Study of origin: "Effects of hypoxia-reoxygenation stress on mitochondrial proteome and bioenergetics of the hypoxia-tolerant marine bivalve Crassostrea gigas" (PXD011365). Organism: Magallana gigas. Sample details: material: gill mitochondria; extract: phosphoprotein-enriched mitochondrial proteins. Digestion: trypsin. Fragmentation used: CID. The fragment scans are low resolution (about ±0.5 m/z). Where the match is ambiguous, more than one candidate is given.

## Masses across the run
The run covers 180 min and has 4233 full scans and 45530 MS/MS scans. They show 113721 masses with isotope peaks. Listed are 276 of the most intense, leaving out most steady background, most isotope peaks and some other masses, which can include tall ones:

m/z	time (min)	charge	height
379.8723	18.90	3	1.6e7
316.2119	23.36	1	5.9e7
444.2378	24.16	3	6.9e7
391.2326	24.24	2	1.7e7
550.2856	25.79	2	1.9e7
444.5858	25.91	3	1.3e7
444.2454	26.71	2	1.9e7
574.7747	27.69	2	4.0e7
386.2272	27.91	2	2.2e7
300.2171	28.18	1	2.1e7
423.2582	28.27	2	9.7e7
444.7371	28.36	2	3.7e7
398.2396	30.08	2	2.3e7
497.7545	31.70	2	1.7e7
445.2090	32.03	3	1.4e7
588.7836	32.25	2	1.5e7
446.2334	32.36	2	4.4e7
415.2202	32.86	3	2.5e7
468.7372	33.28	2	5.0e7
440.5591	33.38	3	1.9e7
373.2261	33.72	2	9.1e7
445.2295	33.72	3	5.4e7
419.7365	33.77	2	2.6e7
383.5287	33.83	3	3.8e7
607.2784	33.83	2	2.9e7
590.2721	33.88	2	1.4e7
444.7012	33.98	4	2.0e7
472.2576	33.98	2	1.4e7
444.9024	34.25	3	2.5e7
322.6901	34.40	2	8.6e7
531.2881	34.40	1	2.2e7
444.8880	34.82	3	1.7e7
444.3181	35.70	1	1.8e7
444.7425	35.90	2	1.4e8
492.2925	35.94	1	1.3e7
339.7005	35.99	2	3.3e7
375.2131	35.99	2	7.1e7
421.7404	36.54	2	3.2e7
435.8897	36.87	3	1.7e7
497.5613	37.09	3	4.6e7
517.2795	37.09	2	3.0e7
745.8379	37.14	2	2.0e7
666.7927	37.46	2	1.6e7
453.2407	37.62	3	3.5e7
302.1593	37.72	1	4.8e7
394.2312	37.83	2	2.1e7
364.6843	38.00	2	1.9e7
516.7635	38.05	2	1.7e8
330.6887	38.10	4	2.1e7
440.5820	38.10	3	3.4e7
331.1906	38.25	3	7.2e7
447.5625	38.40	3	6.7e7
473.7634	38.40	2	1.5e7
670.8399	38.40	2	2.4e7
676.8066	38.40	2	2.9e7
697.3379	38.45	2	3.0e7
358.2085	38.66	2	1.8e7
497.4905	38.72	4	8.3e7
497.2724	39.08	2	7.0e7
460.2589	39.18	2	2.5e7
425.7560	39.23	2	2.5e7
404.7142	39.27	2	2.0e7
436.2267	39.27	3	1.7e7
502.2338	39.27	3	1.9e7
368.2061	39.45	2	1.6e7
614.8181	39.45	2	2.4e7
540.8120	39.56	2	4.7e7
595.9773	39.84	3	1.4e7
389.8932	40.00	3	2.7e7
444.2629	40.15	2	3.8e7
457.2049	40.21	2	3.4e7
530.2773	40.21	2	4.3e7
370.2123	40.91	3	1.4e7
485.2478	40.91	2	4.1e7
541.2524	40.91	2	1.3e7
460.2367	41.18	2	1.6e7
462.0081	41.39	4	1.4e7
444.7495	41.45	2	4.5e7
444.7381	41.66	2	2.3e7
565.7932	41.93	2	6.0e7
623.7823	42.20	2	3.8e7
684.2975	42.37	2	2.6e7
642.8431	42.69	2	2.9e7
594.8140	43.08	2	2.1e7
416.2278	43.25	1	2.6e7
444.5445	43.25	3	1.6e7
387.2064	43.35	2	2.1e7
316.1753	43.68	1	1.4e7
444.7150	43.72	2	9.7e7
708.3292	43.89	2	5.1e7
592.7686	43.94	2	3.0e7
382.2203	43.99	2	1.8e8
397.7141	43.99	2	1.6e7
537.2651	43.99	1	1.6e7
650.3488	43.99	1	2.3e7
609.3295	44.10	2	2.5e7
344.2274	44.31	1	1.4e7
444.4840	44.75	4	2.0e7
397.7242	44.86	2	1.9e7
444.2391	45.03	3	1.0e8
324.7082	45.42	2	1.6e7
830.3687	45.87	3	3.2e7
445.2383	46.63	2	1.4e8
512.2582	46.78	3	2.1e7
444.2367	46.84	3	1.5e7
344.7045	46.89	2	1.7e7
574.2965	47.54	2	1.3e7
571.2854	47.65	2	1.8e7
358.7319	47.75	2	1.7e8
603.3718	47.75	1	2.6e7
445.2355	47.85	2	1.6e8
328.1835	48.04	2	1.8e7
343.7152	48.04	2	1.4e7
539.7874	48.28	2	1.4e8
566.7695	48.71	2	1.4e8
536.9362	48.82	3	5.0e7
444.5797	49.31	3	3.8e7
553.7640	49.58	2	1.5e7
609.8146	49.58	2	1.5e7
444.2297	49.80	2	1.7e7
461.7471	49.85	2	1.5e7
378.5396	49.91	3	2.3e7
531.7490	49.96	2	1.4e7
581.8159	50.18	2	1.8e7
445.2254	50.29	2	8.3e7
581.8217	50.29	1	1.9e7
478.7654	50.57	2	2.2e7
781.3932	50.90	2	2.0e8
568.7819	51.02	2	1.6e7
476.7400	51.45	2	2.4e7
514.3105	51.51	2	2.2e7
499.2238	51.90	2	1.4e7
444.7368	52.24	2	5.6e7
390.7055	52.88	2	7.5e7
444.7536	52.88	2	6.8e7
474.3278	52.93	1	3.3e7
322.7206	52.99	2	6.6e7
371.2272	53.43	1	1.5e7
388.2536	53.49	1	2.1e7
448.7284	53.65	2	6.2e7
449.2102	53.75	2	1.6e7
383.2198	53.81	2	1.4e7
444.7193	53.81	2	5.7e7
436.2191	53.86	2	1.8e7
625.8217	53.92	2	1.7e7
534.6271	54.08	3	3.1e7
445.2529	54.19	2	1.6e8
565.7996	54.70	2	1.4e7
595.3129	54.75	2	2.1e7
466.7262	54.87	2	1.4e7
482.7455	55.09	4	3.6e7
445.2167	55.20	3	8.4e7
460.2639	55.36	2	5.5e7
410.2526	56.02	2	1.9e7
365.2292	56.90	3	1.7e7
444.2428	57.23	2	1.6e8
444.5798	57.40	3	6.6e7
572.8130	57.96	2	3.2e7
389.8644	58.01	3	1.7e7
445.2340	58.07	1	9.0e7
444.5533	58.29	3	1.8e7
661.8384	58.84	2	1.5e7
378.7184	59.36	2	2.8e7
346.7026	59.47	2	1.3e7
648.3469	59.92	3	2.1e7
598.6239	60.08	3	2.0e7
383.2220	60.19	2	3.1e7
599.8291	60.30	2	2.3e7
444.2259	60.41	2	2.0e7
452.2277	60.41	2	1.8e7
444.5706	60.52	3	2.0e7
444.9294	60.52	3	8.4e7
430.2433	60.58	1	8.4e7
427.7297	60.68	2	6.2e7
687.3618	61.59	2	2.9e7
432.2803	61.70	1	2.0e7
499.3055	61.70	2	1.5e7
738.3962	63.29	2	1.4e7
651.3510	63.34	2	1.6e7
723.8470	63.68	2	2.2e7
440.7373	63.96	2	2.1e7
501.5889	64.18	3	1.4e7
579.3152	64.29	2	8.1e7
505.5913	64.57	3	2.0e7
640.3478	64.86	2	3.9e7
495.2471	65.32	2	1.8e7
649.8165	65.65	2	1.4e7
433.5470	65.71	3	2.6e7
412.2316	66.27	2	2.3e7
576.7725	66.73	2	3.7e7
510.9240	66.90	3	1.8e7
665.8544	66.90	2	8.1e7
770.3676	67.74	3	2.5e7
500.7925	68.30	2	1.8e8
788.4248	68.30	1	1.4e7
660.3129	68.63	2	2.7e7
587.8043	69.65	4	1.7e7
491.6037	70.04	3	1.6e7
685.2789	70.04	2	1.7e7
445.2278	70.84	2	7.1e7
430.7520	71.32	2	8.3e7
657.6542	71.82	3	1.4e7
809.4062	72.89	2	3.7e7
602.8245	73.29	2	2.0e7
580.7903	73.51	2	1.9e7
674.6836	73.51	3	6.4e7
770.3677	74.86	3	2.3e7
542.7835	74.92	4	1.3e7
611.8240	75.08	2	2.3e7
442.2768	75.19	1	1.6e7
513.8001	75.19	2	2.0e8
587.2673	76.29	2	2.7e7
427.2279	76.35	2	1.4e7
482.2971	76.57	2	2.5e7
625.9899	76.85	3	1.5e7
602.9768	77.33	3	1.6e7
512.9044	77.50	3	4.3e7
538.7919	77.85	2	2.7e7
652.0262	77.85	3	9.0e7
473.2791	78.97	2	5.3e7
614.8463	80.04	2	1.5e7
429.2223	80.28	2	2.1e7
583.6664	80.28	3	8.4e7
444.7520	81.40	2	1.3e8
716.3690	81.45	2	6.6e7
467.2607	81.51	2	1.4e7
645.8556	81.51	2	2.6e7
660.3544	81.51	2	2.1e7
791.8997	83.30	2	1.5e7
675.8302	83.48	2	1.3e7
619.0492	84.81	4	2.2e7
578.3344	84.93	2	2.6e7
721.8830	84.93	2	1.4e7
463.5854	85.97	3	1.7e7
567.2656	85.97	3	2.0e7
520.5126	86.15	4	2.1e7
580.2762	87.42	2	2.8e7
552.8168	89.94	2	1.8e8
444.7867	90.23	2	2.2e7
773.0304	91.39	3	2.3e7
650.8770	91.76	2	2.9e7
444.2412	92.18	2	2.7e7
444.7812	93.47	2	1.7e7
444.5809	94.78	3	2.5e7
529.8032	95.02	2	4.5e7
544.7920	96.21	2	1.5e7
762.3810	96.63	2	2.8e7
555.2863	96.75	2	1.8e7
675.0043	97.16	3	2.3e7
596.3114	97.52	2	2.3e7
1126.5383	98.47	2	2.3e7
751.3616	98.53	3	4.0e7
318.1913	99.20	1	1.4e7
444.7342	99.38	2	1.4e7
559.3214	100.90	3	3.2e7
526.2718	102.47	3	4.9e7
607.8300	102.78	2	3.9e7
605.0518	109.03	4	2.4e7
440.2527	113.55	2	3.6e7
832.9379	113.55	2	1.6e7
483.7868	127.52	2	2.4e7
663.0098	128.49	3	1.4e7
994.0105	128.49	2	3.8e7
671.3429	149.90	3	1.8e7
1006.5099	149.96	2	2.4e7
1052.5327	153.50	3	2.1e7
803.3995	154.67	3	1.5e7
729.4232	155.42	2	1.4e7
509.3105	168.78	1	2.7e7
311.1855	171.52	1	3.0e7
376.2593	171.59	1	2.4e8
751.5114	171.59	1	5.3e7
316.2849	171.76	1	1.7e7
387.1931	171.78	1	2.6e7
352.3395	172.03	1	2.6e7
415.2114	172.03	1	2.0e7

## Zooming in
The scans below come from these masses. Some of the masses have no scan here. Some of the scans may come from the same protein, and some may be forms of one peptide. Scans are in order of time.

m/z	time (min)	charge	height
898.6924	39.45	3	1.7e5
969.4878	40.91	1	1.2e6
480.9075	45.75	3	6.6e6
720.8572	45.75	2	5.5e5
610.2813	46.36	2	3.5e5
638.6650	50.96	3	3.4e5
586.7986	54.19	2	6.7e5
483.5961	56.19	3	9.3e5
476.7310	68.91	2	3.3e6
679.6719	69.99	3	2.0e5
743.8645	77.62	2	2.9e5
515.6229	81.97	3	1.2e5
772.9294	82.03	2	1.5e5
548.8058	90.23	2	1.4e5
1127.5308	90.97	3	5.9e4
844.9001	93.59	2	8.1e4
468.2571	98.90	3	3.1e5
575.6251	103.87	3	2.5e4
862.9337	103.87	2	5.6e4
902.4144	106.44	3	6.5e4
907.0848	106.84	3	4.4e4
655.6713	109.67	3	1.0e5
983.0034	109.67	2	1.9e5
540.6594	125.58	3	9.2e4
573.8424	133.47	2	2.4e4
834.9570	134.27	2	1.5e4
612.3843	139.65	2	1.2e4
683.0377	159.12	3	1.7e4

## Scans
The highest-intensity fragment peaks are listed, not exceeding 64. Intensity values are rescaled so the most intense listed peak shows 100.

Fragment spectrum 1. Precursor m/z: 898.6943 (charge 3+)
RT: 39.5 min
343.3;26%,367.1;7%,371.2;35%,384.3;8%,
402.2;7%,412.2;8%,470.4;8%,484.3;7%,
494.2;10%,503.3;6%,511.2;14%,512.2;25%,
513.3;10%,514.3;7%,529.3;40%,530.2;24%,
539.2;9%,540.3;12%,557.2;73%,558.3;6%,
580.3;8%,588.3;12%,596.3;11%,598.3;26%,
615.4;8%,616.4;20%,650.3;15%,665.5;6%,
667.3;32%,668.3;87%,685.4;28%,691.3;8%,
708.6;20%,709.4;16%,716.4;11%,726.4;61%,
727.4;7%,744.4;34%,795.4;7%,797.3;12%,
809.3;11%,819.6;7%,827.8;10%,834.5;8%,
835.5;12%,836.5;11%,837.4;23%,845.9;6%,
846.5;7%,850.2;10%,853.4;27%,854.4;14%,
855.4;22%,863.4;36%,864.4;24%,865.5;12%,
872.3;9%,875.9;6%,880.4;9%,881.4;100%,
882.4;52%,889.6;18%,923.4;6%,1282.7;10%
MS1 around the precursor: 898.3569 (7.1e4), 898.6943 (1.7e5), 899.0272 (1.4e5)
Ions assigned: no ion series assigned
Possible identities: unknown

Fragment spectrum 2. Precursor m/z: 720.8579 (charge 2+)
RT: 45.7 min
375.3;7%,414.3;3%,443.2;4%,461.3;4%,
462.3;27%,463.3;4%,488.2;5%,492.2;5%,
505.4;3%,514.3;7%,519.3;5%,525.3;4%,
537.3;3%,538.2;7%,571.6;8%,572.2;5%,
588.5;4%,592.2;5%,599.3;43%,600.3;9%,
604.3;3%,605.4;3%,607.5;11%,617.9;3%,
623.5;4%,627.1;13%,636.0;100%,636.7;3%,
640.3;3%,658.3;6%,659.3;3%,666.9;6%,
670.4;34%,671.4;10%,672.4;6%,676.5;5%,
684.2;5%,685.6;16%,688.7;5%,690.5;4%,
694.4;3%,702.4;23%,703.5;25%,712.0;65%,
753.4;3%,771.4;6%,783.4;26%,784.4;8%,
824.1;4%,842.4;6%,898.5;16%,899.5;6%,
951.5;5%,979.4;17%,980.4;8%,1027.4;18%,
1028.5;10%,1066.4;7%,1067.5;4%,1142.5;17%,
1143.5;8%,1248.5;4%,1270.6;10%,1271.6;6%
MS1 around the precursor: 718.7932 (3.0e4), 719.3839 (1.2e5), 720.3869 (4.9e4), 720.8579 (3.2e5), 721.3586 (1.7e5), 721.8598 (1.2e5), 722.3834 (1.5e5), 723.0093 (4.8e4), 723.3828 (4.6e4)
Ions assigned:
375.3,y3 +SIR
462.3,y4 +S
599.3,y5 +H
670.4,y6 +A
783.4,y7 +L
898.5,y8 +D
1027.4,y9 +E
514.3,y9++
1142.5,y10 +D
607.5,y11++ +A
1270.6,y12 +G
636.0,y12++
685.6,y13++ +V
414.3,b5
658.3,b7 +ED
771.4,b8 +L
842.4,b9 +A
979.4,b10 +H
1066.4,b11 +S
525.3,b6-H2O
640.3,b7-H2O
753.4,b8-H2O
1248.5,b13-H2O
712.0,p-H2O++
463.3,y4 isotope
600.3,y5 isotope
659.3,b7 isotope
671.4,y6 isotope
784.4,y7 isotope
899.5,y8 isotope
980.4,b10 isotope
1028.5,y9 isotope
1067.5,b11 isotope
1143.5,y10 isotope
1271.6,y12 isotope
Possible identities:
  AVGADEDLAHSSIR - confident, 99%
Protein: cysteine desulfurase (CGI_10010415, K1QKG9, Magallana gigas)

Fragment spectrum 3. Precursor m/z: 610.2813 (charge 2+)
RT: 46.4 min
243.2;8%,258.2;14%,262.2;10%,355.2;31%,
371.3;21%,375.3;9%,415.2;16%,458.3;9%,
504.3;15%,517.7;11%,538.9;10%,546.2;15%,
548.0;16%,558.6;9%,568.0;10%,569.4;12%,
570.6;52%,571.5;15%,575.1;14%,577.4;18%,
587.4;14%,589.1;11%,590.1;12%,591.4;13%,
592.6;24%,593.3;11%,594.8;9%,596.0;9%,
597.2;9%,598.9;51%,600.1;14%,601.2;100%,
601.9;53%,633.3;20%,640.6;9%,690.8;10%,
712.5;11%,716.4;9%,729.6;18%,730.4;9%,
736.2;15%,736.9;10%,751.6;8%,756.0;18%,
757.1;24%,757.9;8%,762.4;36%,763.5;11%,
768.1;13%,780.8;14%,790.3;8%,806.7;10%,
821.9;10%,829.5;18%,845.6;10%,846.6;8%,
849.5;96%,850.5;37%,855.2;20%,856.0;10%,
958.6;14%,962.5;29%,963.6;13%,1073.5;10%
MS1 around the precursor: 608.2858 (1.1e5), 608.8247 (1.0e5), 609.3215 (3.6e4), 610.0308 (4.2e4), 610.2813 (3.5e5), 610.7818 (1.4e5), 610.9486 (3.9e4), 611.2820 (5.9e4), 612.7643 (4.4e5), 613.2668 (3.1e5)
Ions assigned:
262.2,y2 +DK
375.3,y3 +I
504.3,y4 +E
633.3,y5 +E
762.4,y6 +E
849.5,y7 +S
962.5,y8 +L
258.2,b3 +AGE
371.3,b4 +L
458.3,b5 +S
587.4,b6 +E
716.4,b7 +E
958.6,b9 +EI
1073.5,b10 +D
601.2,p-H2O++
763.5,y6 isotope
850.5,y7 isotope
963.6,y8 isotope
Possible identities:
  AGELSEEEIDK - fairly confident, 90%
Protein: Small ribosomal subunit protein uS13 (A0A8W8KS21, Magallana gigas)

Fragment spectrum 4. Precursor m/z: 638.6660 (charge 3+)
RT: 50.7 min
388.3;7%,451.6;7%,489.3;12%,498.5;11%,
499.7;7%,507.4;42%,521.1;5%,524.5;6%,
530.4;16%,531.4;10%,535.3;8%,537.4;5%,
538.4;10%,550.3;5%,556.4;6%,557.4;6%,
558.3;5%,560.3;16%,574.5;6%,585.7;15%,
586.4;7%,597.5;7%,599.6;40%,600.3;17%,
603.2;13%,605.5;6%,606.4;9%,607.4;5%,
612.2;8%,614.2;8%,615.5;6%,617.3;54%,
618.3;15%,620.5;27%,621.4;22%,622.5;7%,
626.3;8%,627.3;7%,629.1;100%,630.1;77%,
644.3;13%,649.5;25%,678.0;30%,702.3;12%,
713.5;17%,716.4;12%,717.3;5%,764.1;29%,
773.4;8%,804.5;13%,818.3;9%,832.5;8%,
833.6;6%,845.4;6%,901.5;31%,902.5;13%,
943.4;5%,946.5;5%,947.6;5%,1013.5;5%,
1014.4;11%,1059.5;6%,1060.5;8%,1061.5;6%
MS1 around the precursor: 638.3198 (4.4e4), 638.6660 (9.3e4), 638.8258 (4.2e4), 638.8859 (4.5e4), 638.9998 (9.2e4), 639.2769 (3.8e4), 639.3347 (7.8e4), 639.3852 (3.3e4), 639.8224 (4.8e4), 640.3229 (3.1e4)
Ions assigned:
388.3,y3 +VNR
489.3,y4 +T
560.3,y5 +A
617.3,y6 +G
716.4,y7 +V
845.4,y8 +E
1013.5,y10 +PA
507.4,y10++
901.5,b8
499.7,b9++ +P
535.3,b10++ +A
599.6,b11++ +E
649.5,b12++ +V
678.0,b13++ +G
713.5,b14++ +A
764.1,b15++ +T
804.5,b16-H2O++
618.3,y6 isotope
717.3,y7 isotope
902.5,b8 isotope
Possible identities:
  VVNRGDPYPAEVGATVNR - fairly confident, 90%
Protein: Ferrochelatase (A0A8W8P4L2, Magallana gigas)

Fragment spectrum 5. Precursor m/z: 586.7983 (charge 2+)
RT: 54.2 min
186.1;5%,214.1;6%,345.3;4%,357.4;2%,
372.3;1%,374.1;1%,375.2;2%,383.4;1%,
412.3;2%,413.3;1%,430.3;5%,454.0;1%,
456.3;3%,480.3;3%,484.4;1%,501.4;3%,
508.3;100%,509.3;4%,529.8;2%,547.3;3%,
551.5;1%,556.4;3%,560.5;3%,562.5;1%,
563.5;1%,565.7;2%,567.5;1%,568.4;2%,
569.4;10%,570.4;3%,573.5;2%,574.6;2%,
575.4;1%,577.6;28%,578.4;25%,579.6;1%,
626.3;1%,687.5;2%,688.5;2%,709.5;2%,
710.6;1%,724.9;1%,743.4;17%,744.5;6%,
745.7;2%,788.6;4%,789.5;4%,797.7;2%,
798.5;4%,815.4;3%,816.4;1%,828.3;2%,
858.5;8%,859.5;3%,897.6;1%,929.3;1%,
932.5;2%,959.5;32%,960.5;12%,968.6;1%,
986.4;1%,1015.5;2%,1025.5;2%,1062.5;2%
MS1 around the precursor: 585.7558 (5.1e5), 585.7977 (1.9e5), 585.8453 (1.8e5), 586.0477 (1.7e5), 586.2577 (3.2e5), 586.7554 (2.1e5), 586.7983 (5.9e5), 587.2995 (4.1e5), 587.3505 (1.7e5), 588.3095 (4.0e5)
Ions assigned:
547.3,y5
743.4,y7 +PV
858.5,y8 +D
959.5,y9 +T
480.3,y9++
214.1,b2 +NV
430.3,b4 +TD
798.5,b8
357.4,y3-H2O
186.1,a2
577.6,p-H2O++
744.5,y7 isotope
859.5,y8 isotope
960.5,y9 isotope
Possible identities:
  NVTDPVGDVTR - confident, 99%
Protein: FAS-associated factor 2-B (CGI_10013075, K1Q3W9, Magallana gigas)

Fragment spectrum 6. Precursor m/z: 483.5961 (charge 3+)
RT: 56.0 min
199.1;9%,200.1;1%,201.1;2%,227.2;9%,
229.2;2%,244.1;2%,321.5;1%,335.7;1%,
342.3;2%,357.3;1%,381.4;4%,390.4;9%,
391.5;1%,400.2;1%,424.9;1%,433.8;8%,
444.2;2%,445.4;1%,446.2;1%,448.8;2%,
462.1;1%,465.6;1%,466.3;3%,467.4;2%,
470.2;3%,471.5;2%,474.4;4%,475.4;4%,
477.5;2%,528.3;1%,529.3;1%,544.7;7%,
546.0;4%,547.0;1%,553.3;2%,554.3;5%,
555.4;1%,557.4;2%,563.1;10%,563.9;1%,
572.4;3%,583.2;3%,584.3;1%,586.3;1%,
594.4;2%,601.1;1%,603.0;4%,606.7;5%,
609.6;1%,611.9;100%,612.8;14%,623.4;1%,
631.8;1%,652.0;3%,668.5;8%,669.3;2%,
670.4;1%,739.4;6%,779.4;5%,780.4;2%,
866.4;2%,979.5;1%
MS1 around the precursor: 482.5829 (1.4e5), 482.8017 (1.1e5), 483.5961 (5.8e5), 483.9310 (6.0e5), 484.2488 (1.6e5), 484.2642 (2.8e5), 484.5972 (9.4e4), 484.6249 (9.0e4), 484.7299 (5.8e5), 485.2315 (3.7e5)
Ions assigned:
779.4,y7
390.4,y7++
433.8,y8++ +S
554.3,y10++ +QI
611.9,y11++ +D
668.5,y12++ +L
227.2,b2 +LL
470.2,b4 +DQ
652.0,b12++
603.0,y11-H2O++
199.1,a2
780.4,y7 isotope
Possible identities:
  LLDQISPETAPHK - confident, 99%
Protein: Ferrochelatase (A0A8W8P4L2, Magallana gigas)

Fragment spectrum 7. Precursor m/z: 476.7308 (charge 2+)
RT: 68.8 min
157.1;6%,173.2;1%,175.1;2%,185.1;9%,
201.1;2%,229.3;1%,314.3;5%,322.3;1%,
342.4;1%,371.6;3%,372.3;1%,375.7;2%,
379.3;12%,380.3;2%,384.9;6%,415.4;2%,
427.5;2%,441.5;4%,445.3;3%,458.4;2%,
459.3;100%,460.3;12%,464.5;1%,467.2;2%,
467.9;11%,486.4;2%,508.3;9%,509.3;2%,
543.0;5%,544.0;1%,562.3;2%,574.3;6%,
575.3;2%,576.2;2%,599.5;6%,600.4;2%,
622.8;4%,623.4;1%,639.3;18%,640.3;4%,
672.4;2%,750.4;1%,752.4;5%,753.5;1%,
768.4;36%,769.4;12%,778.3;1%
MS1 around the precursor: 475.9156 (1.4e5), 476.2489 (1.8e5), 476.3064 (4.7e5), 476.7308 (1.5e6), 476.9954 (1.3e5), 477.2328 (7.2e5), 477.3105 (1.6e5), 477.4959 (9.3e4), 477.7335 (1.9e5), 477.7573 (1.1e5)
Ions assigned:
175.1,y1 +R
379.3,y3 +GF
508.3,y4 +E
639.3,y5 +M
768.4,y6 +E
384.9,y6++
441.5,y7++ +L
185.1,b2 +AL
314.3,b3 +E
445.3,b4 +M
574.3,b5 +E
375.7,y6-H2O++
467.9,p-H2O++
380.3,y3 isotope
509.3,y4 isotope
575.3,b5 isotope
640.3,y5 isotope
769.4,y6 isotope
Possible identities:
  ALEMEGFR - confident, 99%
Protein: cysteine desulfurase (CGI_10010415, K1QKG9, Magallana gigas)

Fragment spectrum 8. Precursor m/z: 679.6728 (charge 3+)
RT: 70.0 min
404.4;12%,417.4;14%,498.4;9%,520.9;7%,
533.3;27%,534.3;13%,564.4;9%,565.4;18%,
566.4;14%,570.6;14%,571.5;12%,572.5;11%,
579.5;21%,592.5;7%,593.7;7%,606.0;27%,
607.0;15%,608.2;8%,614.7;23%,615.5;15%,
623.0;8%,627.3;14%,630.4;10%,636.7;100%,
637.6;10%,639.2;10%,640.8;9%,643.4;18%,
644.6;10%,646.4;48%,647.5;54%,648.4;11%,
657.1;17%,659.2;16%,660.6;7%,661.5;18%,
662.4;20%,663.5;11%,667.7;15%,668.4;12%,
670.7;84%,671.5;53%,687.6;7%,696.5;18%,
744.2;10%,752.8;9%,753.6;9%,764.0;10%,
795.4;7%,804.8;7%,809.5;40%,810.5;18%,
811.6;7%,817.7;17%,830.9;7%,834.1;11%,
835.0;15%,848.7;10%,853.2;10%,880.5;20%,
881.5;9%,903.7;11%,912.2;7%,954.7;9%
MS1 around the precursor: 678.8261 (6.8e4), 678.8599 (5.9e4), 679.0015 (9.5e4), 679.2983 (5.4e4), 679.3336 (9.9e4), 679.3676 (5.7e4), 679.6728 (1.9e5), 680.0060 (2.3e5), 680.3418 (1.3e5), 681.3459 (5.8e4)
Ions assigned:
404.4,y4
533.3,y5 +E
646.4,y6 +I
809.5,y7 +Y
696.5,b13++
817.7,b15++ +IE
853.2,b16++ +A
903.7,b17++ +T
687.6,b13-H2O++
579.5,y10++ or b11++
880.5,y8 or b9
534.3,y5 isotope
810.5,y7 isotope
Possible identities:
  TGPNKPLDGNYAYIEATGR - confident, 99%
Protein: Metalloendopeptidase (A0A8W8NQB6, Magallana gigas)

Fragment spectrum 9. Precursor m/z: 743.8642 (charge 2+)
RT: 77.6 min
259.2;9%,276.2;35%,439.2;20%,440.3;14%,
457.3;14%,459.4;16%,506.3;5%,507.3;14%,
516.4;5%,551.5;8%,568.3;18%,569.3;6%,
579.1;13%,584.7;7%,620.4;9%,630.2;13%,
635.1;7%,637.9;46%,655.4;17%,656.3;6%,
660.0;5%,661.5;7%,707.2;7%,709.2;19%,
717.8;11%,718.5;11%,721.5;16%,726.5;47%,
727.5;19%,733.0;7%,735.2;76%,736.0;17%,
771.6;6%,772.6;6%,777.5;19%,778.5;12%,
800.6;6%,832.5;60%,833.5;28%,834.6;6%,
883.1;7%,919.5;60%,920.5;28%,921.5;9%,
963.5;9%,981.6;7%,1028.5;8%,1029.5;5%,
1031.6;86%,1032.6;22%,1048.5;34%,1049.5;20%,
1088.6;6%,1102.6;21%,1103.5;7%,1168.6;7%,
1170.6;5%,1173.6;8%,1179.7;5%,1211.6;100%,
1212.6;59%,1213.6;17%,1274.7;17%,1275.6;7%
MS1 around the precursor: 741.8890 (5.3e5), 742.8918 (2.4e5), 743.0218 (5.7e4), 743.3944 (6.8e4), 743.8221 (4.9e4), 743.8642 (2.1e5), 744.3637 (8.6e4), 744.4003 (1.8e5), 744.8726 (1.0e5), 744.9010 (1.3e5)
Ions assigned:
459.4,y5
832.5,y8 +PYI
919.5,y9 +S
1048.5,y10 +E
1211.6,y11 +Y
276.2,b2 +FQ
439.2,b3 +Y
568.3,b4 +E
655.4,b5 +S
1028.5,b8 +PYI
1031.6,y10-NH3
661.5,y12-H2O++
259.2,b2-NH3
1168.6,b10-H2O
735.2,p-H2O++
569.3,b4 isotope
656.3,b5 isotope
833.5,y8 isotope
920.5,y9 isotope
1029.5,b8 isotope
1032.6,y10-NH3 isotope
1049.5,y10 isotope
1212.6,y11 isotope
Possible identities:
  FQYESPYISAGPK - confident, 99%
Protein: a variant or close relative of Metalloendopeptidase (A0A8W8NQB6, Magallana gigas)

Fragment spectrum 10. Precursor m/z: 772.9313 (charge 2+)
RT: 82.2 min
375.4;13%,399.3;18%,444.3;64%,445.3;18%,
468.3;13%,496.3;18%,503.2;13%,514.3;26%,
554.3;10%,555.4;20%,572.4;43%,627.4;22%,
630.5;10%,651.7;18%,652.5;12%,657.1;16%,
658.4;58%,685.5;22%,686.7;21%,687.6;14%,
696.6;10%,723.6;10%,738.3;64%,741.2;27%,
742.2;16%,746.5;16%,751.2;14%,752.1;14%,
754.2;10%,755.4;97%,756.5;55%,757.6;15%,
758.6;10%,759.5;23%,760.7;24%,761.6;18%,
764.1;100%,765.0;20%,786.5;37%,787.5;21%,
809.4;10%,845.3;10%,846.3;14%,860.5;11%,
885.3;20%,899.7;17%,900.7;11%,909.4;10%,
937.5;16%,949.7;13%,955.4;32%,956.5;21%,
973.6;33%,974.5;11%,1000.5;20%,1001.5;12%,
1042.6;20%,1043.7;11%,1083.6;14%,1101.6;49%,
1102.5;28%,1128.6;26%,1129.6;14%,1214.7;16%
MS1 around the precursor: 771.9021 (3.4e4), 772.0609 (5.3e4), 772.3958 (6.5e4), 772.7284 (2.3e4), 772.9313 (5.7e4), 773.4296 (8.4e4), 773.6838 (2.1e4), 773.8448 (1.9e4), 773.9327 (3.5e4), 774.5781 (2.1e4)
Ions assigned:
444.3,y4
572.4,y5 +Q
685.5,y6 +L
786.5,y7 +T
899.7,y8 +L
1128.6,y10 +QT
759.5,b7
860.5,b8 +T
973.6,b9 +L
1101.6,b10 +Q
554.3,y5-H2O
555.4,y5-NH3
1083.6,b10-H2O
764.1,p-H2O++
445.3,y4 isotope
787.5,y7 isotope
900.7,y8 isotope
974.5,b9 isotope
1102.5,b10 isotope
1129.6,y10 isotope
Possible identities:
  DTTVQTLTLQPTVK - confident, 98%
Protein: von Willebrand factor A domain-containing protein 8 (CGI_10002439, K1Q0K2, Magallana gigas)

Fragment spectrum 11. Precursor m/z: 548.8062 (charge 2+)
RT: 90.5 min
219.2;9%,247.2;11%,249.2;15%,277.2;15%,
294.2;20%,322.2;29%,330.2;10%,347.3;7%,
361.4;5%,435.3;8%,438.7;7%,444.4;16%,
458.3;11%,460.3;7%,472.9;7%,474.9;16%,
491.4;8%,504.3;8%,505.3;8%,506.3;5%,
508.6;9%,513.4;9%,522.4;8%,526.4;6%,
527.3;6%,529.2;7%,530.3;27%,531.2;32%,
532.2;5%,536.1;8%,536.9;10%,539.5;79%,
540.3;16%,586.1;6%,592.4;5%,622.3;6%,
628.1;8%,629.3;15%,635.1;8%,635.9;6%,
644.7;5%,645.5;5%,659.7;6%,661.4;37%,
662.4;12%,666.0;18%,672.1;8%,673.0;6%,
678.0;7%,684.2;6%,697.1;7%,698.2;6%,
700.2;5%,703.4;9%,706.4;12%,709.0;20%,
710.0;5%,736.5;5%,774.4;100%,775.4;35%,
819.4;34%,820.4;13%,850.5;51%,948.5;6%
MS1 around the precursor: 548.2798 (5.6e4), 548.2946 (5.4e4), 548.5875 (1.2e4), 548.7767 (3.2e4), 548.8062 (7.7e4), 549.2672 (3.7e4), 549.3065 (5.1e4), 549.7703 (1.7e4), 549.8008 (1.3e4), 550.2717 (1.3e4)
Ions assigned:
361.4,y3 +TLK
460.3,y4 +V
703.4,y6 +NE
850.5,y7 +F
247.2,b2 +VF
736.5,b6
819.4,b7-H2O
219.2,a2
539.5,p-H2O++
Possible identities:
  VFFNEVTLK - confident, 98%
Protein: NADH-ubiquinone oxidoreductase chain 4 (Q9T7K5, Magallana gigas)

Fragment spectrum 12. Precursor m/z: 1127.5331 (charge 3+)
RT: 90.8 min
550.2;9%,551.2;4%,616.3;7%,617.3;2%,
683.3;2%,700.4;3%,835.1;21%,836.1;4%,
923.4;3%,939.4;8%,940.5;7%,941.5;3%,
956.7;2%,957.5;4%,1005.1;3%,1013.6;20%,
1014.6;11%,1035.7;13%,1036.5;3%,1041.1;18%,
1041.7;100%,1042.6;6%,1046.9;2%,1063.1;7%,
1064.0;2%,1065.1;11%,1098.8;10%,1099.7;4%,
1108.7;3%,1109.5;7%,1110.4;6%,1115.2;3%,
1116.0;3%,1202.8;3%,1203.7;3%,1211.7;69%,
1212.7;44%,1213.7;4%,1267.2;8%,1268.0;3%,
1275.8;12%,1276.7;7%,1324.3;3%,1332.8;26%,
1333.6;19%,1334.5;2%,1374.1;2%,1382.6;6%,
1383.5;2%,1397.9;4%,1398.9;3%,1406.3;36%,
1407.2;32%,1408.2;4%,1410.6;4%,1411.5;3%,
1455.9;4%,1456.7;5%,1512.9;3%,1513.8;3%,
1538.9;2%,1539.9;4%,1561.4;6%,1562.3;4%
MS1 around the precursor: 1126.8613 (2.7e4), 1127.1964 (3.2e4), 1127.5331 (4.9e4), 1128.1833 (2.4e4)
Ions assigned:
616.3,y5
835.1,y14++
956.7,y16++ +NE
1013.6,y17++ +N
1063.1,y18++ +V
1098.8,y19++ +A
1211.7,y21++ +PE
1275.8,y22++ +Q
1332.8,y23++ +N
1406.3,y24++ +F
1455.9,y25++ +V
1512.9,y26++ +N
1561.4,y27++ +P
1065.1,y28+++ +A
957.5,b9
1538.9,b28++
550.2,b6-H2O
939.4,b9-H2O
1035.7,y27-NH3+++ or y27-H2O+++
617.3,y5 isotope
Possible identities:
  EGAPNVFNQPEAVNNEPREPSMNLQPTDQR isolated at M+2 - confident, 99%
Protein: FAS-associated factor 2-B (CGI_10013075, K1Q3W9, Magallana gigas)

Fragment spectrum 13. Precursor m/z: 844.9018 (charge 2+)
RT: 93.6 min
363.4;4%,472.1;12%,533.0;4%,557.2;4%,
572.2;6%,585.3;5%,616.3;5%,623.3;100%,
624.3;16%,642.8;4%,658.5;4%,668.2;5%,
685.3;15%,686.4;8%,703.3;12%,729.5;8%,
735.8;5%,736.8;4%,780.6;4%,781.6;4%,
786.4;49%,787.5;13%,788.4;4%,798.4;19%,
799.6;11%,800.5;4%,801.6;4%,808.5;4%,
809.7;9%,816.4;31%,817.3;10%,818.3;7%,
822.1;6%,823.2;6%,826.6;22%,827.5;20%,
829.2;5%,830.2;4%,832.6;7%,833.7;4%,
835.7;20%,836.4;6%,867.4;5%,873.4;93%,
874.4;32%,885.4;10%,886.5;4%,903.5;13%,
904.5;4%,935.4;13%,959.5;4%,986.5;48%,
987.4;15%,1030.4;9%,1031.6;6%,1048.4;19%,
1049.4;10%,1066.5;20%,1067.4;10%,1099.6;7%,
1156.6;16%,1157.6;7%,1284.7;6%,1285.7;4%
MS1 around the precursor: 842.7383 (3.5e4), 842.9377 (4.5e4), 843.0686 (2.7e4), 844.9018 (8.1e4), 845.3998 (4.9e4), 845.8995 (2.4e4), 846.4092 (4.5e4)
Ions assigned:
363.4,y3 +STR
623.3,y5 +PY
786.4,y6 +Y
873.4,y7 +S
986.5,y8 +I
1099.6,y9 +L
1156.6,y10 +G
1284.7,y11 +Q
735.8,y13++ +AD
801.6,y14++ +M
703.3,b7
816.4,b8 +I
903.5,b9 +S
1066.5,b10 +Y
572.2,b6-H2O
685.3,b7-H2O
798.4,b8-H2O
885.4,b9-H2O
1048.4,b10-H2O
624.3,y5 isotope
787.5,y6 isotope
799.6,b8-H2O isotope
817.3,b8 isotope
874.4,y7 isotope
904.5,b9 isotope
987.4,y8 isotope
1049.4,b10-H2O isotope
1067.4,b10 isotope
1157.6,y10 isotope
1285.7,y11 isotope
Possible identities:
  SMADQGLISYPYSTR - confident, 99%
Protein: von Willebrand factor A domain-containing protein 8 (CGI_10002439, K1Q0K2, Magallana gigas)

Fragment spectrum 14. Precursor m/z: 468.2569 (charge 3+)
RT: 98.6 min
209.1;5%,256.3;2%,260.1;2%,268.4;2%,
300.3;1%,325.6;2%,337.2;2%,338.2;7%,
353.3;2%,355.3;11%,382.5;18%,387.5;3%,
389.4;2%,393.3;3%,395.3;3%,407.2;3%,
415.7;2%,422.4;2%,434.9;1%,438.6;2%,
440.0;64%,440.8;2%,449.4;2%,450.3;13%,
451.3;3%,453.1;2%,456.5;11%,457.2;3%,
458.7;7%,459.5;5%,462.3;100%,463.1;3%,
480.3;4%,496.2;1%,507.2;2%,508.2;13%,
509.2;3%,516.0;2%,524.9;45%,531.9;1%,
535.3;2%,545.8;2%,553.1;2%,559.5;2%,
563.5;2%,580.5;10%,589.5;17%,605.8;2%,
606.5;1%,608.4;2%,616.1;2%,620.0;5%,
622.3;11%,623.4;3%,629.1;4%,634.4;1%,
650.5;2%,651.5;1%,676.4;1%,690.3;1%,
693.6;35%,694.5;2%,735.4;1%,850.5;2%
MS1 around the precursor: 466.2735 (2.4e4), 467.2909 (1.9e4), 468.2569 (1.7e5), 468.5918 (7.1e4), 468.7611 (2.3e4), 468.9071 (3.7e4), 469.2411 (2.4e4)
Ions assigned:
260.1,y2 +IK
407.2,y3 +F
650.5,y5 +DK
382.5,y6++ +L
440.0,y7++ +D
524.9,y9++ +GL
589.5,y10++ +E
355.3,b3 +QPE
580.5,y10-H2O++
209.1,b2-NH3
507.2,b5-H2O
508.2,b5-NH3
622.3,b6-H2O
462.3,p-H2O+++
509.2,b5-NH3 isotope
623.4,b6-H2O isotope
Possible identities:
  QPEGLDLDKFIK - confident, 99%
Protein: Calcium-binding atopy-related autoantigen 1 (CGI_10026057, K1PZM6, Magallana gigas)

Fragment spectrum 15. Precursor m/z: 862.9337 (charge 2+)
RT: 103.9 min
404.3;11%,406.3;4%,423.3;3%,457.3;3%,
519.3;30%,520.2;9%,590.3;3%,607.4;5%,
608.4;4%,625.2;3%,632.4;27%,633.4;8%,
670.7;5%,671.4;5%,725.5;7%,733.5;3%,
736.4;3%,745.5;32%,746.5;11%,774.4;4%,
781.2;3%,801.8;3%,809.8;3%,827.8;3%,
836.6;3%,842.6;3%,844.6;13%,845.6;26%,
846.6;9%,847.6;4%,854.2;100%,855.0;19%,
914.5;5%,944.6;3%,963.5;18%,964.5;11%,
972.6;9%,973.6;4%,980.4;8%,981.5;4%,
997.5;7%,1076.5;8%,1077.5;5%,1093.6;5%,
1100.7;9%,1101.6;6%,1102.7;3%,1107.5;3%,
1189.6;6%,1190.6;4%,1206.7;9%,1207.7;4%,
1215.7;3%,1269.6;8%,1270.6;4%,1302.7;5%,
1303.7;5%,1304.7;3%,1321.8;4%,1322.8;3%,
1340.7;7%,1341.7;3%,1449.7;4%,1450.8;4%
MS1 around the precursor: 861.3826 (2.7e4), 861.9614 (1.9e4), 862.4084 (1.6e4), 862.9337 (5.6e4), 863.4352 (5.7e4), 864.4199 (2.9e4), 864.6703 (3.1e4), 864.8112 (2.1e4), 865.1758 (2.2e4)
Ions assigned:
404.3,y3 +TQR
519.3,y4 +D
632.4,y5 +L
745.5,y6 +L
844.6,y7 +V
972.6,y8 +Q
1100.7,y9 +Q
1215.7,y10 +D
1302.7,y11 +S
1449.7,y12 +F
423.3,b3 +QFF
625.2,b5 +SD
980.4,b8 +QQV
1093.6,b9 +L
1206.7,b10 +L
1321.8,b11 +D
406.3,b3-NH3
607.4,b5-H2O
736.4,b6-NH3
963.5,b8-NH3
1076.5,b9-NH3
1189.6,b10-NH3
1303.7,b11-H2O
854.2,p-H2O++
520.2,y4 isotope
633.4,y5 isotope
746.5,y6 isotope
964.5,b8-NH3 isotope
973.6,y8 isotope
981.5,b8 isotope
1077.5,b9-NH3 isotope
1101.6,y9 isotope
1190.6,b10-NH3 isotope
1207.7,b10 isotope
1322.8,b11 isotope
1450.8,y12 isotope
Possible identities:
  QFFSDQQVLLDTQR - confident, 99%
Protein: a variant or close relative of Ferrochelatase (A0A8W8P4L2, Magallana gigas)

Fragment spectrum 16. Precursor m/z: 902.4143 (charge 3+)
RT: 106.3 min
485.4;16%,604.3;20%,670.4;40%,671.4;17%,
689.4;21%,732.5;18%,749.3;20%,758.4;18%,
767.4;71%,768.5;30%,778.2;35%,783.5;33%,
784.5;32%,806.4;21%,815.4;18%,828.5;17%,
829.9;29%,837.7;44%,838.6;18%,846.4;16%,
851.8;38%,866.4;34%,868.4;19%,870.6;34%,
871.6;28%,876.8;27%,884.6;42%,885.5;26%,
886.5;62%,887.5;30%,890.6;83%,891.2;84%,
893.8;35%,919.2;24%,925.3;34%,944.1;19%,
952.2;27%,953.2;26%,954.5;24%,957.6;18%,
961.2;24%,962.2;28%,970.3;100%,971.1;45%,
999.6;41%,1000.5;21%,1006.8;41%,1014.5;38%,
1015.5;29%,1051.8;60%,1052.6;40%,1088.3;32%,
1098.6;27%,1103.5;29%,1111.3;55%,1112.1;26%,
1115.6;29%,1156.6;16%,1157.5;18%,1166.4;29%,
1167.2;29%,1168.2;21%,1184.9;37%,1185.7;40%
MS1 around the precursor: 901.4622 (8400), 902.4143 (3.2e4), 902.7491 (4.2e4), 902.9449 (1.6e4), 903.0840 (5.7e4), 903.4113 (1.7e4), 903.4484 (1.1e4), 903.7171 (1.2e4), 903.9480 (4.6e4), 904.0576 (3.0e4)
Ions assigned:
485.4,y3 +FYR
670.4,y5 +NA
783.5,y6 +I
870.6,y7 +S
957.6,y8 +S
1014.5,y9 +G
1115.6,y10 +T
732.5,y13++ +C(+57.02)ST
970.3,y17++
1051.8,y18++ +Y
1166.4,y20++ +TQ
604.3,b6
767.4,b7 +Y
962.2,b18++
1111.3,b21++ +INA
1184.9,b22++ +F
846.4,b8-H2O or b15++
671.4,y5 isotope
768.5,b7 isotope
1015.5,y9 isotope
Possible identities:
  GVAFTQYPQYSC(+57.02)STTGSSINAFYR - fairly confident, 90%
Protein: Ferrochelatase (A0A8W8P4L2, Magallana gigas)

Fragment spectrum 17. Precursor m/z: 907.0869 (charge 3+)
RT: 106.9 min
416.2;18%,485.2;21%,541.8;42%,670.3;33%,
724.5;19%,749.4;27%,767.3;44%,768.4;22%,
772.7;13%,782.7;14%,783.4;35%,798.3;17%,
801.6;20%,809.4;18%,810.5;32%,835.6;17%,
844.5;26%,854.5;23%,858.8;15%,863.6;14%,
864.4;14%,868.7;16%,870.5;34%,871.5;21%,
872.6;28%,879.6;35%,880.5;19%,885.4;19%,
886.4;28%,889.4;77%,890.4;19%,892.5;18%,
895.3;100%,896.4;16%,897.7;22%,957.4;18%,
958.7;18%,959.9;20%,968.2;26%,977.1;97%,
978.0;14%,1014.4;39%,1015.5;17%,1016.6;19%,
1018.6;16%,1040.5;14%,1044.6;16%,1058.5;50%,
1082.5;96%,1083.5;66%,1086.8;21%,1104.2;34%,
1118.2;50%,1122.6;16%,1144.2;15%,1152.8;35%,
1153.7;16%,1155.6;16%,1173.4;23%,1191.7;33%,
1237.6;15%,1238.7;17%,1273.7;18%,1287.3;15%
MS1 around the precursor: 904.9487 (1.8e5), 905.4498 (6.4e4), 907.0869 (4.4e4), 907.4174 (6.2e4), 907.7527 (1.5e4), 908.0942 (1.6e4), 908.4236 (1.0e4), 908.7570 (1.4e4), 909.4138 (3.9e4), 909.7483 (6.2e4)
Compared with scan 16, the neutral mass is about 14.02 Da heavier. Recurring here: that scan's b7, y3, y5, y6, y7, y8 and y9. Shifted by that mass, divided by the ion's charge: scan 16's b21++ to 1118.2, b22++ to 1191.7, y17++ to 977.1, y18++ to 1058.5, y20++ to 1173.4.
Ions assigned:
485.2,y3 +FYR
670.3,y5 +NA
783.4,y6 +I
870.5,y7 +S
957.4,y8 +S
1014.4,y9 +G
782.7,y14++
977.1,y17++ +PQY
1058.5,y18++ +Y
1122.6,y19++ +Q
1173.4,y20++ +T
767.3,b7
1155.6,b10 +PQY
1082.5,b20++
1118.2,b21++ +A
1191.7,b22++ +F
1237.6,y21-H2O++
844.5,b15-H2O++
959.9,b18-H2O++
1016.6,b19-H2O++
864.4,b8 or y15++
768.4,b7 isotope
871.5,y7 isotope
1015.5,y9 isotope
Possible identities:
  GVAFTQYPQYSC(+71.04)STTGSSINAFYR - leaning, 65%
Protein: Ferrochelatase (A0A8W8P4L2, Magallana gigas), if the peptide is right

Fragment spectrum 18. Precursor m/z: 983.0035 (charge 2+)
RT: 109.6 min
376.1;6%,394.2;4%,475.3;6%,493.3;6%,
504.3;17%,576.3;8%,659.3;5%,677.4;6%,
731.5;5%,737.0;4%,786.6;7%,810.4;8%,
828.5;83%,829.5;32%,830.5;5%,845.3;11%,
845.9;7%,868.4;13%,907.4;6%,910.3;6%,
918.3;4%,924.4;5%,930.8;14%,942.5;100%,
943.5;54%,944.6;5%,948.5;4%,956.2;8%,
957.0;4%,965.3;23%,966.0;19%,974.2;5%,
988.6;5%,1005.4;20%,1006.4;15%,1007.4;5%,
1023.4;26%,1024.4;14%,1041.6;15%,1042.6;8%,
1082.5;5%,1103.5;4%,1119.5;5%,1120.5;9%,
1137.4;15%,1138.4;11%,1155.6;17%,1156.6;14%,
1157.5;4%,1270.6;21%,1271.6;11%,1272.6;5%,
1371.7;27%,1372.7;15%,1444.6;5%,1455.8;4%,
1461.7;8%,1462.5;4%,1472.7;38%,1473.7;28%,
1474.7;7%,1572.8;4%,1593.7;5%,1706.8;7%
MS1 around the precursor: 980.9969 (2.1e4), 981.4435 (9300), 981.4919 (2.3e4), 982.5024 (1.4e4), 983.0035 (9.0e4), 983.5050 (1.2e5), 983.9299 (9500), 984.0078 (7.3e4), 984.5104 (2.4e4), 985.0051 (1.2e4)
Ions assigned:
504.3,y4
731.5,y6 +NL
828.5,y7 +P
942.5,y8 +N
1041.6,y9 +V
1155.6,y10 +N
1270.6,y11 +D
1371.7,y12 +T
1472.7,y13 +T
737.0,y13++
786.6,y14++ +V
868.4,y15++ +Y
394.2,b3 +ETY
493.3,b4 +V
810.4,b7 +TTD
924.4,b8 +N
1023.4,b9 +V
1137.4,b10 +N
1461.7,b13 +PNL
1455.8,y13-NH3
376.1,b3-H2O
475.3,b4-H2O
576.3,b5-H2O
907.4,b8-NH3
1005.4,b9-H2O
1119.5,b10-H2O
1120.5,b10-NH3
1444.6,b13-NH3
974.2,p-H2O++
829.5,y7 isotope
943.5,y8 isotope
1024.4,b9 isotope
1042.6,y9 isotope
1138.4,b10 isotope
1156.6,y10 isotope
1271.6,y11 isotope
1372.7,y12 isotope
1462.5,b13 isotope
1473.7,y13 isotope
Possible identities:
  ETYVTTDNVNPNLMLLK - confident, 99%
Protein: Metalloendopeptidase (A0A8W8NQB6, Magallana gigas)

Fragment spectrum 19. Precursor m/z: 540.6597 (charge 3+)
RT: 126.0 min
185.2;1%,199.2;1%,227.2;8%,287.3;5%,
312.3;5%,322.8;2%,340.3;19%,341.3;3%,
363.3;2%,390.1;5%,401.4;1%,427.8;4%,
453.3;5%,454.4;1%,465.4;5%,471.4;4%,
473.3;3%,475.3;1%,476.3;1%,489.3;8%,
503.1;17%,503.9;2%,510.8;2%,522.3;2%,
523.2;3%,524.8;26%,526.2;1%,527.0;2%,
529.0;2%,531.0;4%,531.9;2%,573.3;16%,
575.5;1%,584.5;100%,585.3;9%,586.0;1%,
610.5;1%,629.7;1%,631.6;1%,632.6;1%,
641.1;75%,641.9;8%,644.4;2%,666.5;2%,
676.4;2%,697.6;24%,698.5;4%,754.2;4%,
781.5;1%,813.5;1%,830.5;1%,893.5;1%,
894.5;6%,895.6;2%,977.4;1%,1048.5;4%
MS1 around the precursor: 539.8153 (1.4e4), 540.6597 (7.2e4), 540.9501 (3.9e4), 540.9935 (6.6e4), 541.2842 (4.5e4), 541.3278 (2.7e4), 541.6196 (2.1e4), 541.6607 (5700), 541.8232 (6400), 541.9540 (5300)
Ions assigned:
666.5,y5
471.4,y7++ +KF
584.5,y9++ +PE
390.1,y9+++
641.1,y10++ +L
427.8,y10+++
697.6,y11++ +I
465.4,y11+++
754.2,y12++ +L
503.1,y12+++
227.2,b2 +(+42.01)-AL
453.3,b4 +IL
312.3,a3
340.3,b3 or b6++
454.4,b4 isotope
Possible identities:
  (+42.01)-ALILPEKFQHILR - confident, 99%
Protein: Small ribosomal subunit protein uS13 (A0A8W8KS21, Magallana gigas)

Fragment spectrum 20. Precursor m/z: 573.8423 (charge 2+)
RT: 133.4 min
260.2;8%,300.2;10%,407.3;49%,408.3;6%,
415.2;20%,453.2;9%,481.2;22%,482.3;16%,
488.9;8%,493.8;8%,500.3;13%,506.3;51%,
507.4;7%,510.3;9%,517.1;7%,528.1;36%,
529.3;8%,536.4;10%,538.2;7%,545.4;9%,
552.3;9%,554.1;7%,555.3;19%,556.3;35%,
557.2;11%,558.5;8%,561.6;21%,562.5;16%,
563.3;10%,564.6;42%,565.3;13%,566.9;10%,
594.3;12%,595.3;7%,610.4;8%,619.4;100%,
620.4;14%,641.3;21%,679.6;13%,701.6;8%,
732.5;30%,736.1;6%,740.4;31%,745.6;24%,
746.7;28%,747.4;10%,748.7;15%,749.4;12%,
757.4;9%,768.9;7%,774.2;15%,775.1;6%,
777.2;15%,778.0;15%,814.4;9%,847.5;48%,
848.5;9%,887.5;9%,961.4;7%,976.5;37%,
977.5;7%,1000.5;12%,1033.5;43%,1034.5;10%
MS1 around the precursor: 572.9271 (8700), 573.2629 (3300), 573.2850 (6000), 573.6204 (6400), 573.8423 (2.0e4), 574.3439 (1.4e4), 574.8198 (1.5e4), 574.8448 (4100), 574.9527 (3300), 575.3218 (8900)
Ions assigned:
260.2,y2 +LK
407.3,y3 +F
506.3,y4 +V
619.4,y5 +I
732.5,y6 +I
847.5,y7 +D
976.5,y8 +E
488.9,y8++
1033.5,y9 +G
300.2,b3 +LGE
415.2,b4 +D
528.1,b5 +I
641.3,b6 +I
740.4,b7 +V
887.5,b8 +F
1000.5,b9 +L
510.3,b5-H2O
564.6,p-H2O++
408.3,y3 isotope
507.4,y4 isotope
529.3,b5 isotope
620.4,y5 isotope
848.5,y7 isotope
977.5,y8 isotope
1034.5,y9 isotope
Possible identities:
  LGEDIIVFLK - confident, 99%
Protein: a variant or close relative of Innexin (inx, K1S2N7, Magallana gigas)

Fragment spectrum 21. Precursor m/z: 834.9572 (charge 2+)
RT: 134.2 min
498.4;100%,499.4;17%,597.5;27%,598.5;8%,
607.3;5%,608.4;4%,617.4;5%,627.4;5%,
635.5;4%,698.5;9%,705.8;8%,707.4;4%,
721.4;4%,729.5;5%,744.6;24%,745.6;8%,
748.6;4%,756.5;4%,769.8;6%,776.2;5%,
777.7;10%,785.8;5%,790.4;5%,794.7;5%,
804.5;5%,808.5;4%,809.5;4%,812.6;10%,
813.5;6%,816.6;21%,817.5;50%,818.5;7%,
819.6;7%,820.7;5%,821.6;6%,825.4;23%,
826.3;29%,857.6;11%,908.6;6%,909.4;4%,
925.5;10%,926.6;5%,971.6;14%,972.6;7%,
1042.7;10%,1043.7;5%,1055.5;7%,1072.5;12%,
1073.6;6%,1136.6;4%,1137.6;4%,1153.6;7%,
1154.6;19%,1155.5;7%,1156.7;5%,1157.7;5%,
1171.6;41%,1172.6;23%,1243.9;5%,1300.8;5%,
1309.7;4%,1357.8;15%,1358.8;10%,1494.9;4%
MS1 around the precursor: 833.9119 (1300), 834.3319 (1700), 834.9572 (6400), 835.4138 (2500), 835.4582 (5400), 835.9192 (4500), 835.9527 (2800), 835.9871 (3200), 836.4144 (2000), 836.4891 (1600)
Ions assigned:
498.4,y4
597.5,y5 +V
744.6,y6 +F
857.6,y7 +L
971.6,y8 +N
1042.7,y9 +A
1243.9,y11 +SN
1300.8,y12 +G
1357.8,y13 +G
777.7,y15++ +PV
627.4,b7
698.5,b8 +A
925.5,b10 +NL
1072.5,b11 +F
1171.6,b12 +V
1494.9,b15 +PLL
908.6,b10-NH3
1055.5,b11-NH3
1153.6,b12-H2O
1154.6,b12-NH3
826.3,p-H2O++
499.4,y4 isotope
598.5,y5 isotope
745.6,y6 isotope
909.4,b10-NH3 isotope
926.6,b10 isotope
972.6,y8 isotope
1043.7,y9 isotope
1073.6,b11 isotope
1155.5,b12-NH3 isotope
1172.6,b12 isotope
1358.8,y13 isotope
Possible identities:
  DPVGGSNANLFVPLLR - confident, 99%
Protein: Ryanodine receptor 44F (A0A8W8I0E5, Magallana gigas)

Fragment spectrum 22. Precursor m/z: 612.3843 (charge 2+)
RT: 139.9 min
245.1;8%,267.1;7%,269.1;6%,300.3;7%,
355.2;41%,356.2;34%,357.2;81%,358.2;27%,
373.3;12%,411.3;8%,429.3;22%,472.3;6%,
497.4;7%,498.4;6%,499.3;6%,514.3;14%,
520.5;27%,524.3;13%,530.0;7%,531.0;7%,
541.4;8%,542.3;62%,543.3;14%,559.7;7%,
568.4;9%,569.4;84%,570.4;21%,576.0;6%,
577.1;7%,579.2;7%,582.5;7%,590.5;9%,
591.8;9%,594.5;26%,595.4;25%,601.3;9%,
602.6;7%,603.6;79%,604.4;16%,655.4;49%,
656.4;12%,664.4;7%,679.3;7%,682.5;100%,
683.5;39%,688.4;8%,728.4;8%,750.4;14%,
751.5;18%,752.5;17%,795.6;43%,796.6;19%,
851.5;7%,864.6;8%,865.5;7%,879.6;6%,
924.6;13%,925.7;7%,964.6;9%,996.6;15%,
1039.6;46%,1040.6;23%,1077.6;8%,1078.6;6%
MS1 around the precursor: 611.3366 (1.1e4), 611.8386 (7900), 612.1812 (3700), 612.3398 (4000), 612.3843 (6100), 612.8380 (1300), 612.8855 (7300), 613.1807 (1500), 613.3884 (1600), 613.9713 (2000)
Ions assigned:
373.3,y3 +LLK
472.3,y4 +V
569.4,y5 +P
682.5,y6 +L
795.6,y7 +I
924.6,y8 +E
1039.6,y9 +D
520.5,y9++
577.1,y10++ +L
300.3,b3 +ALD
429.3,b4 +E
542.3,b5 +I
655.4,b6 +L
851.5,b8 +PV
964.6,b9 +L
1077.6,b10 +L
411.3,b4-H2O
524.3,b5-H2O
514.3,a5
603.6,p-H2O++
543.3,b5 isotope
570.4,y5 isotope
656.4,b6 isotope
683.5,y6 isotope
796.6,y7 isotope
925.7,y8 isotope
1040.6,y9 isotope
1078.6,b10 isotope
Possible identities:
  ALDEILPVLLK - confident, 99%
Protein: Innexin (inx, K1S2N7, Magallana gigas)

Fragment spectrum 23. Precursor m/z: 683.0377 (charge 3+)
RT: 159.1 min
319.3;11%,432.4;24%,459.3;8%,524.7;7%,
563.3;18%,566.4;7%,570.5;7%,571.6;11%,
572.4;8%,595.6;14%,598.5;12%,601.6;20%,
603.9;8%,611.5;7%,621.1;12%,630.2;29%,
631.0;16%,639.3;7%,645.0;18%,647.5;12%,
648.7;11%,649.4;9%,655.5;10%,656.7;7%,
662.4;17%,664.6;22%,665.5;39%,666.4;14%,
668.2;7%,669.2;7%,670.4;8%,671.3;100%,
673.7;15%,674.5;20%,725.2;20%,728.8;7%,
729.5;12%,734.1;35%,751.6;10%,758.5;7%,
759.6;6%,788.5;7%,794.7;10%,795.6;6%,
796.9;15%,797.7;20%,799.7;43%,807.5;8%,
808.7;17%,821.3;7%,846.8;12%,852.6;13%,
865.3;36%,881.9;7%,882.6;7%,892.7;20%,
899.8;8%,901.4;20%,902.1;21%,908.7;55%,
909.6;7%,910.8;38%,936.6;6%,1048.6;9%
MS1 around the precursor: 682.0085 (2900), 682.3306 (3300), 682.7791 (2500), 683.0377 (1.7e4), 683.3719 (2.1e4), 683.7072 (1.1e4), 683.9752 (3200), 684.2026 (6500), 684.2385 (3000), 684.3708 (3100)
Ions assigned:
319.3,y3 +SGR
432.4,y4 +L
563.3,y5 +M
664.6,y6 +T
751.6,y7 +S
852.6,y8 +T
621.1,y11++ +QIF
910.8,y16++
566.4,b5
807.5,b7 +LQ
1048.6,b9 +QI
598.5,b10++ +F
808.7,b14++
865.3,b15++ +L
908.7,b16++ +S
734.1,b13-H2O++
799.7,b14-H2O++
Possible identities:
  NLPQILQQIFTSTMLSGR - confident, 99%
Protein: von Willebrand factor A domain-containing protein 8 (CGI_10002439, K1Q0K2, Magallana gigas)

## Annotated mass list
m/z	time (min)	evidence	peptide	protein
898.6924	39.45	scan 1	no label	-
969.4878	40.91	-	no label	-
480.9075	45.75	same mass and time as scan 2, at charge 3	AVGADEDLAHSSIR	cysteine desulfurase (K1QKG9)
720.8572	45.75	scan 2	AVGADEDLAHSSIR	cysteine desulfurase (K1QKG9)
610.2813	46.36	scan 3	AGELSEEEIDK	Small ribosomal subunit protein uS13 (A0A8W8KS21)
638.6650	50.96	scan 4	VVNRGDPYPAEVGATVNR	Ferrochelatase (A0A8W8P4L2)
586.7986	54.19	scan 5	NVTDPVGDVTR	FAS-associated factor 2-B (K1Q3W9)
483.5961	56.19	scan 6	LLDQISPETAPHK	Ferrochelatase (A0A8W8P4L2)
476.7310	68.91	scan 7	ALEMEGFR	cysteine desulfurase (K1QKG9)
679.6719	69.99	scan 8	TGPNKPLDGNYAYIEATGR	Metalloendopeptidase (A0A8W8NQB6)
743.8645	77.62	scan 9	FQYESPYISAGPK	a variant or close relative of Metalloendopeptidase (A0A8W8NQB6)
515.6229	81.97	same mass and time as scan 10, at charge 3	DTTVQTLTLQPTVK	von Willebrand factor A domain-containing protein 8 (K1Q0K2)
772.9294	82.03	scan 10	DTTVQTLTLQPTVK	von Willebrand factor A domain-containing protein 8 (K1Q0K2)
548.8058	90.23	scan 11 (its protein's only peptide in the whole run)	VFFNEVTLK	NADH-ubiquinone oxidoreductase chain 4 (Q9T7K5) (rests on one peptide)
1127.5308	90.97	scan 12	EGAPNVFNQPEAVNNEPREPSMNLQPTDQR isolated at M+2	FAS-associated factor 2-B (K1Q3W9)
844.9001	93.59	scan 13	SMADQGLISYPYSTR	von Willebrand factor A domain-containing protein 8 (K1Q0K2)
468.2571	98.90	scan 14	QPEGLDLDKFIK	Calcium-binding atopy-related autoantigen 1 (K1PZM6)
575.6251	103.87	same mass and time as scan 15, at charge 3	QFFSDQQVLLDTQR	a variant or close relative of Ferrochelatase (A0A8W8P4L2)
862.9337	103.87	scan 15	QFFSDQQVLLDTQR	a variant or close relative of Ferrochelatase (A0A8W8P4L2)
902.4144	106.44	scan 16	GVAFTQYPQYSC(+57.02)STTGSSINAFYR	Ferrochelatase (A0A8W8P4L2)
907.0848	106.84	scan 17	GVAFTQYPQYSC(+71.04)STTGSSINAFYR (uncertain)	Ferrochelatase (A0A8W8P4L2), if the peptide is right
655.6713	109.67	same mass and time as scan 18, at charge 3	ETYVTTDNVNPNLMLLK	Metalloendopeptidase (A0A8W8NQB6)
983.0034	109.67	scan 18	ETYVTTDNVNPNLMLLK	Metalloendopeptidase (A0A8W8NQB6)
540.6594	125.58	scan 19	(+42.01)-ALILPEKFQHILR	Small ribosomal subunit protein uS13 (A0A8W8KS21)
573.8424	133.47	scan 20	LGEDIIVFLK	a variant or close relative of inx
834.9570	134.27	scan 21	DPVGGSNANLFVPLLR	Ryanodine receptor 44F (A0A8W8I0E5)
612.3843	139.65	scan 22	ALDEILPVLLK	inx
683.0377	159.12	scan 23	NLPQILQQIFTSTMLSGR	von Willebrand factor A domain-containing protein 8 (K1Q0K2)

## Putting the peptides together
- Scans 2 and 7: 2 peptides of cysteine desulfurase (CGI_10010415, K1QKG9, Magallana gigas). These scans cover residues 175-182 and 404-417 of its 467 residues.
- Scans 3 and 19: 2 peptides of Small ribosomal subunit protein uS13 (A0A8W8KS21, Magallana gigas). These scans cover residues 2-14 and 56-66 of its 152 residues.
- Scans 4, 6, 15 and 16: 4 peptides of Ferrochelatase (A0A8W8P4L2, Magallana gigas) or of its close relatives. Scan 17 may belong here too.
- Scans 5 and 12: 2 peptides of FAS-associated factor 2-B (CGI_10013075, K1Q3W9, Magallana gigas). These scans cover residues 130-159 and 208-218 of its 524 residues.
- Scans 8, 9 and 18: 3 peptides of Metalloendopeptidase (A0A8W8NQB6, Magallana gigas) or of its close relatives.
- Scans 10, 13 and 23: 3 peptides of von Willebrand factor A domain-containing protein 8 (CGI_10002439, K1Q0K2, Magallana gigas). These scans cover residues 1024-1037, 1178-1192 and 2102-2119 of its 2119 residues.
- Scans 20 and 22: 2 peptides of Innexin (inx, K1S2N7, Magallana gigas) or of its close relatives.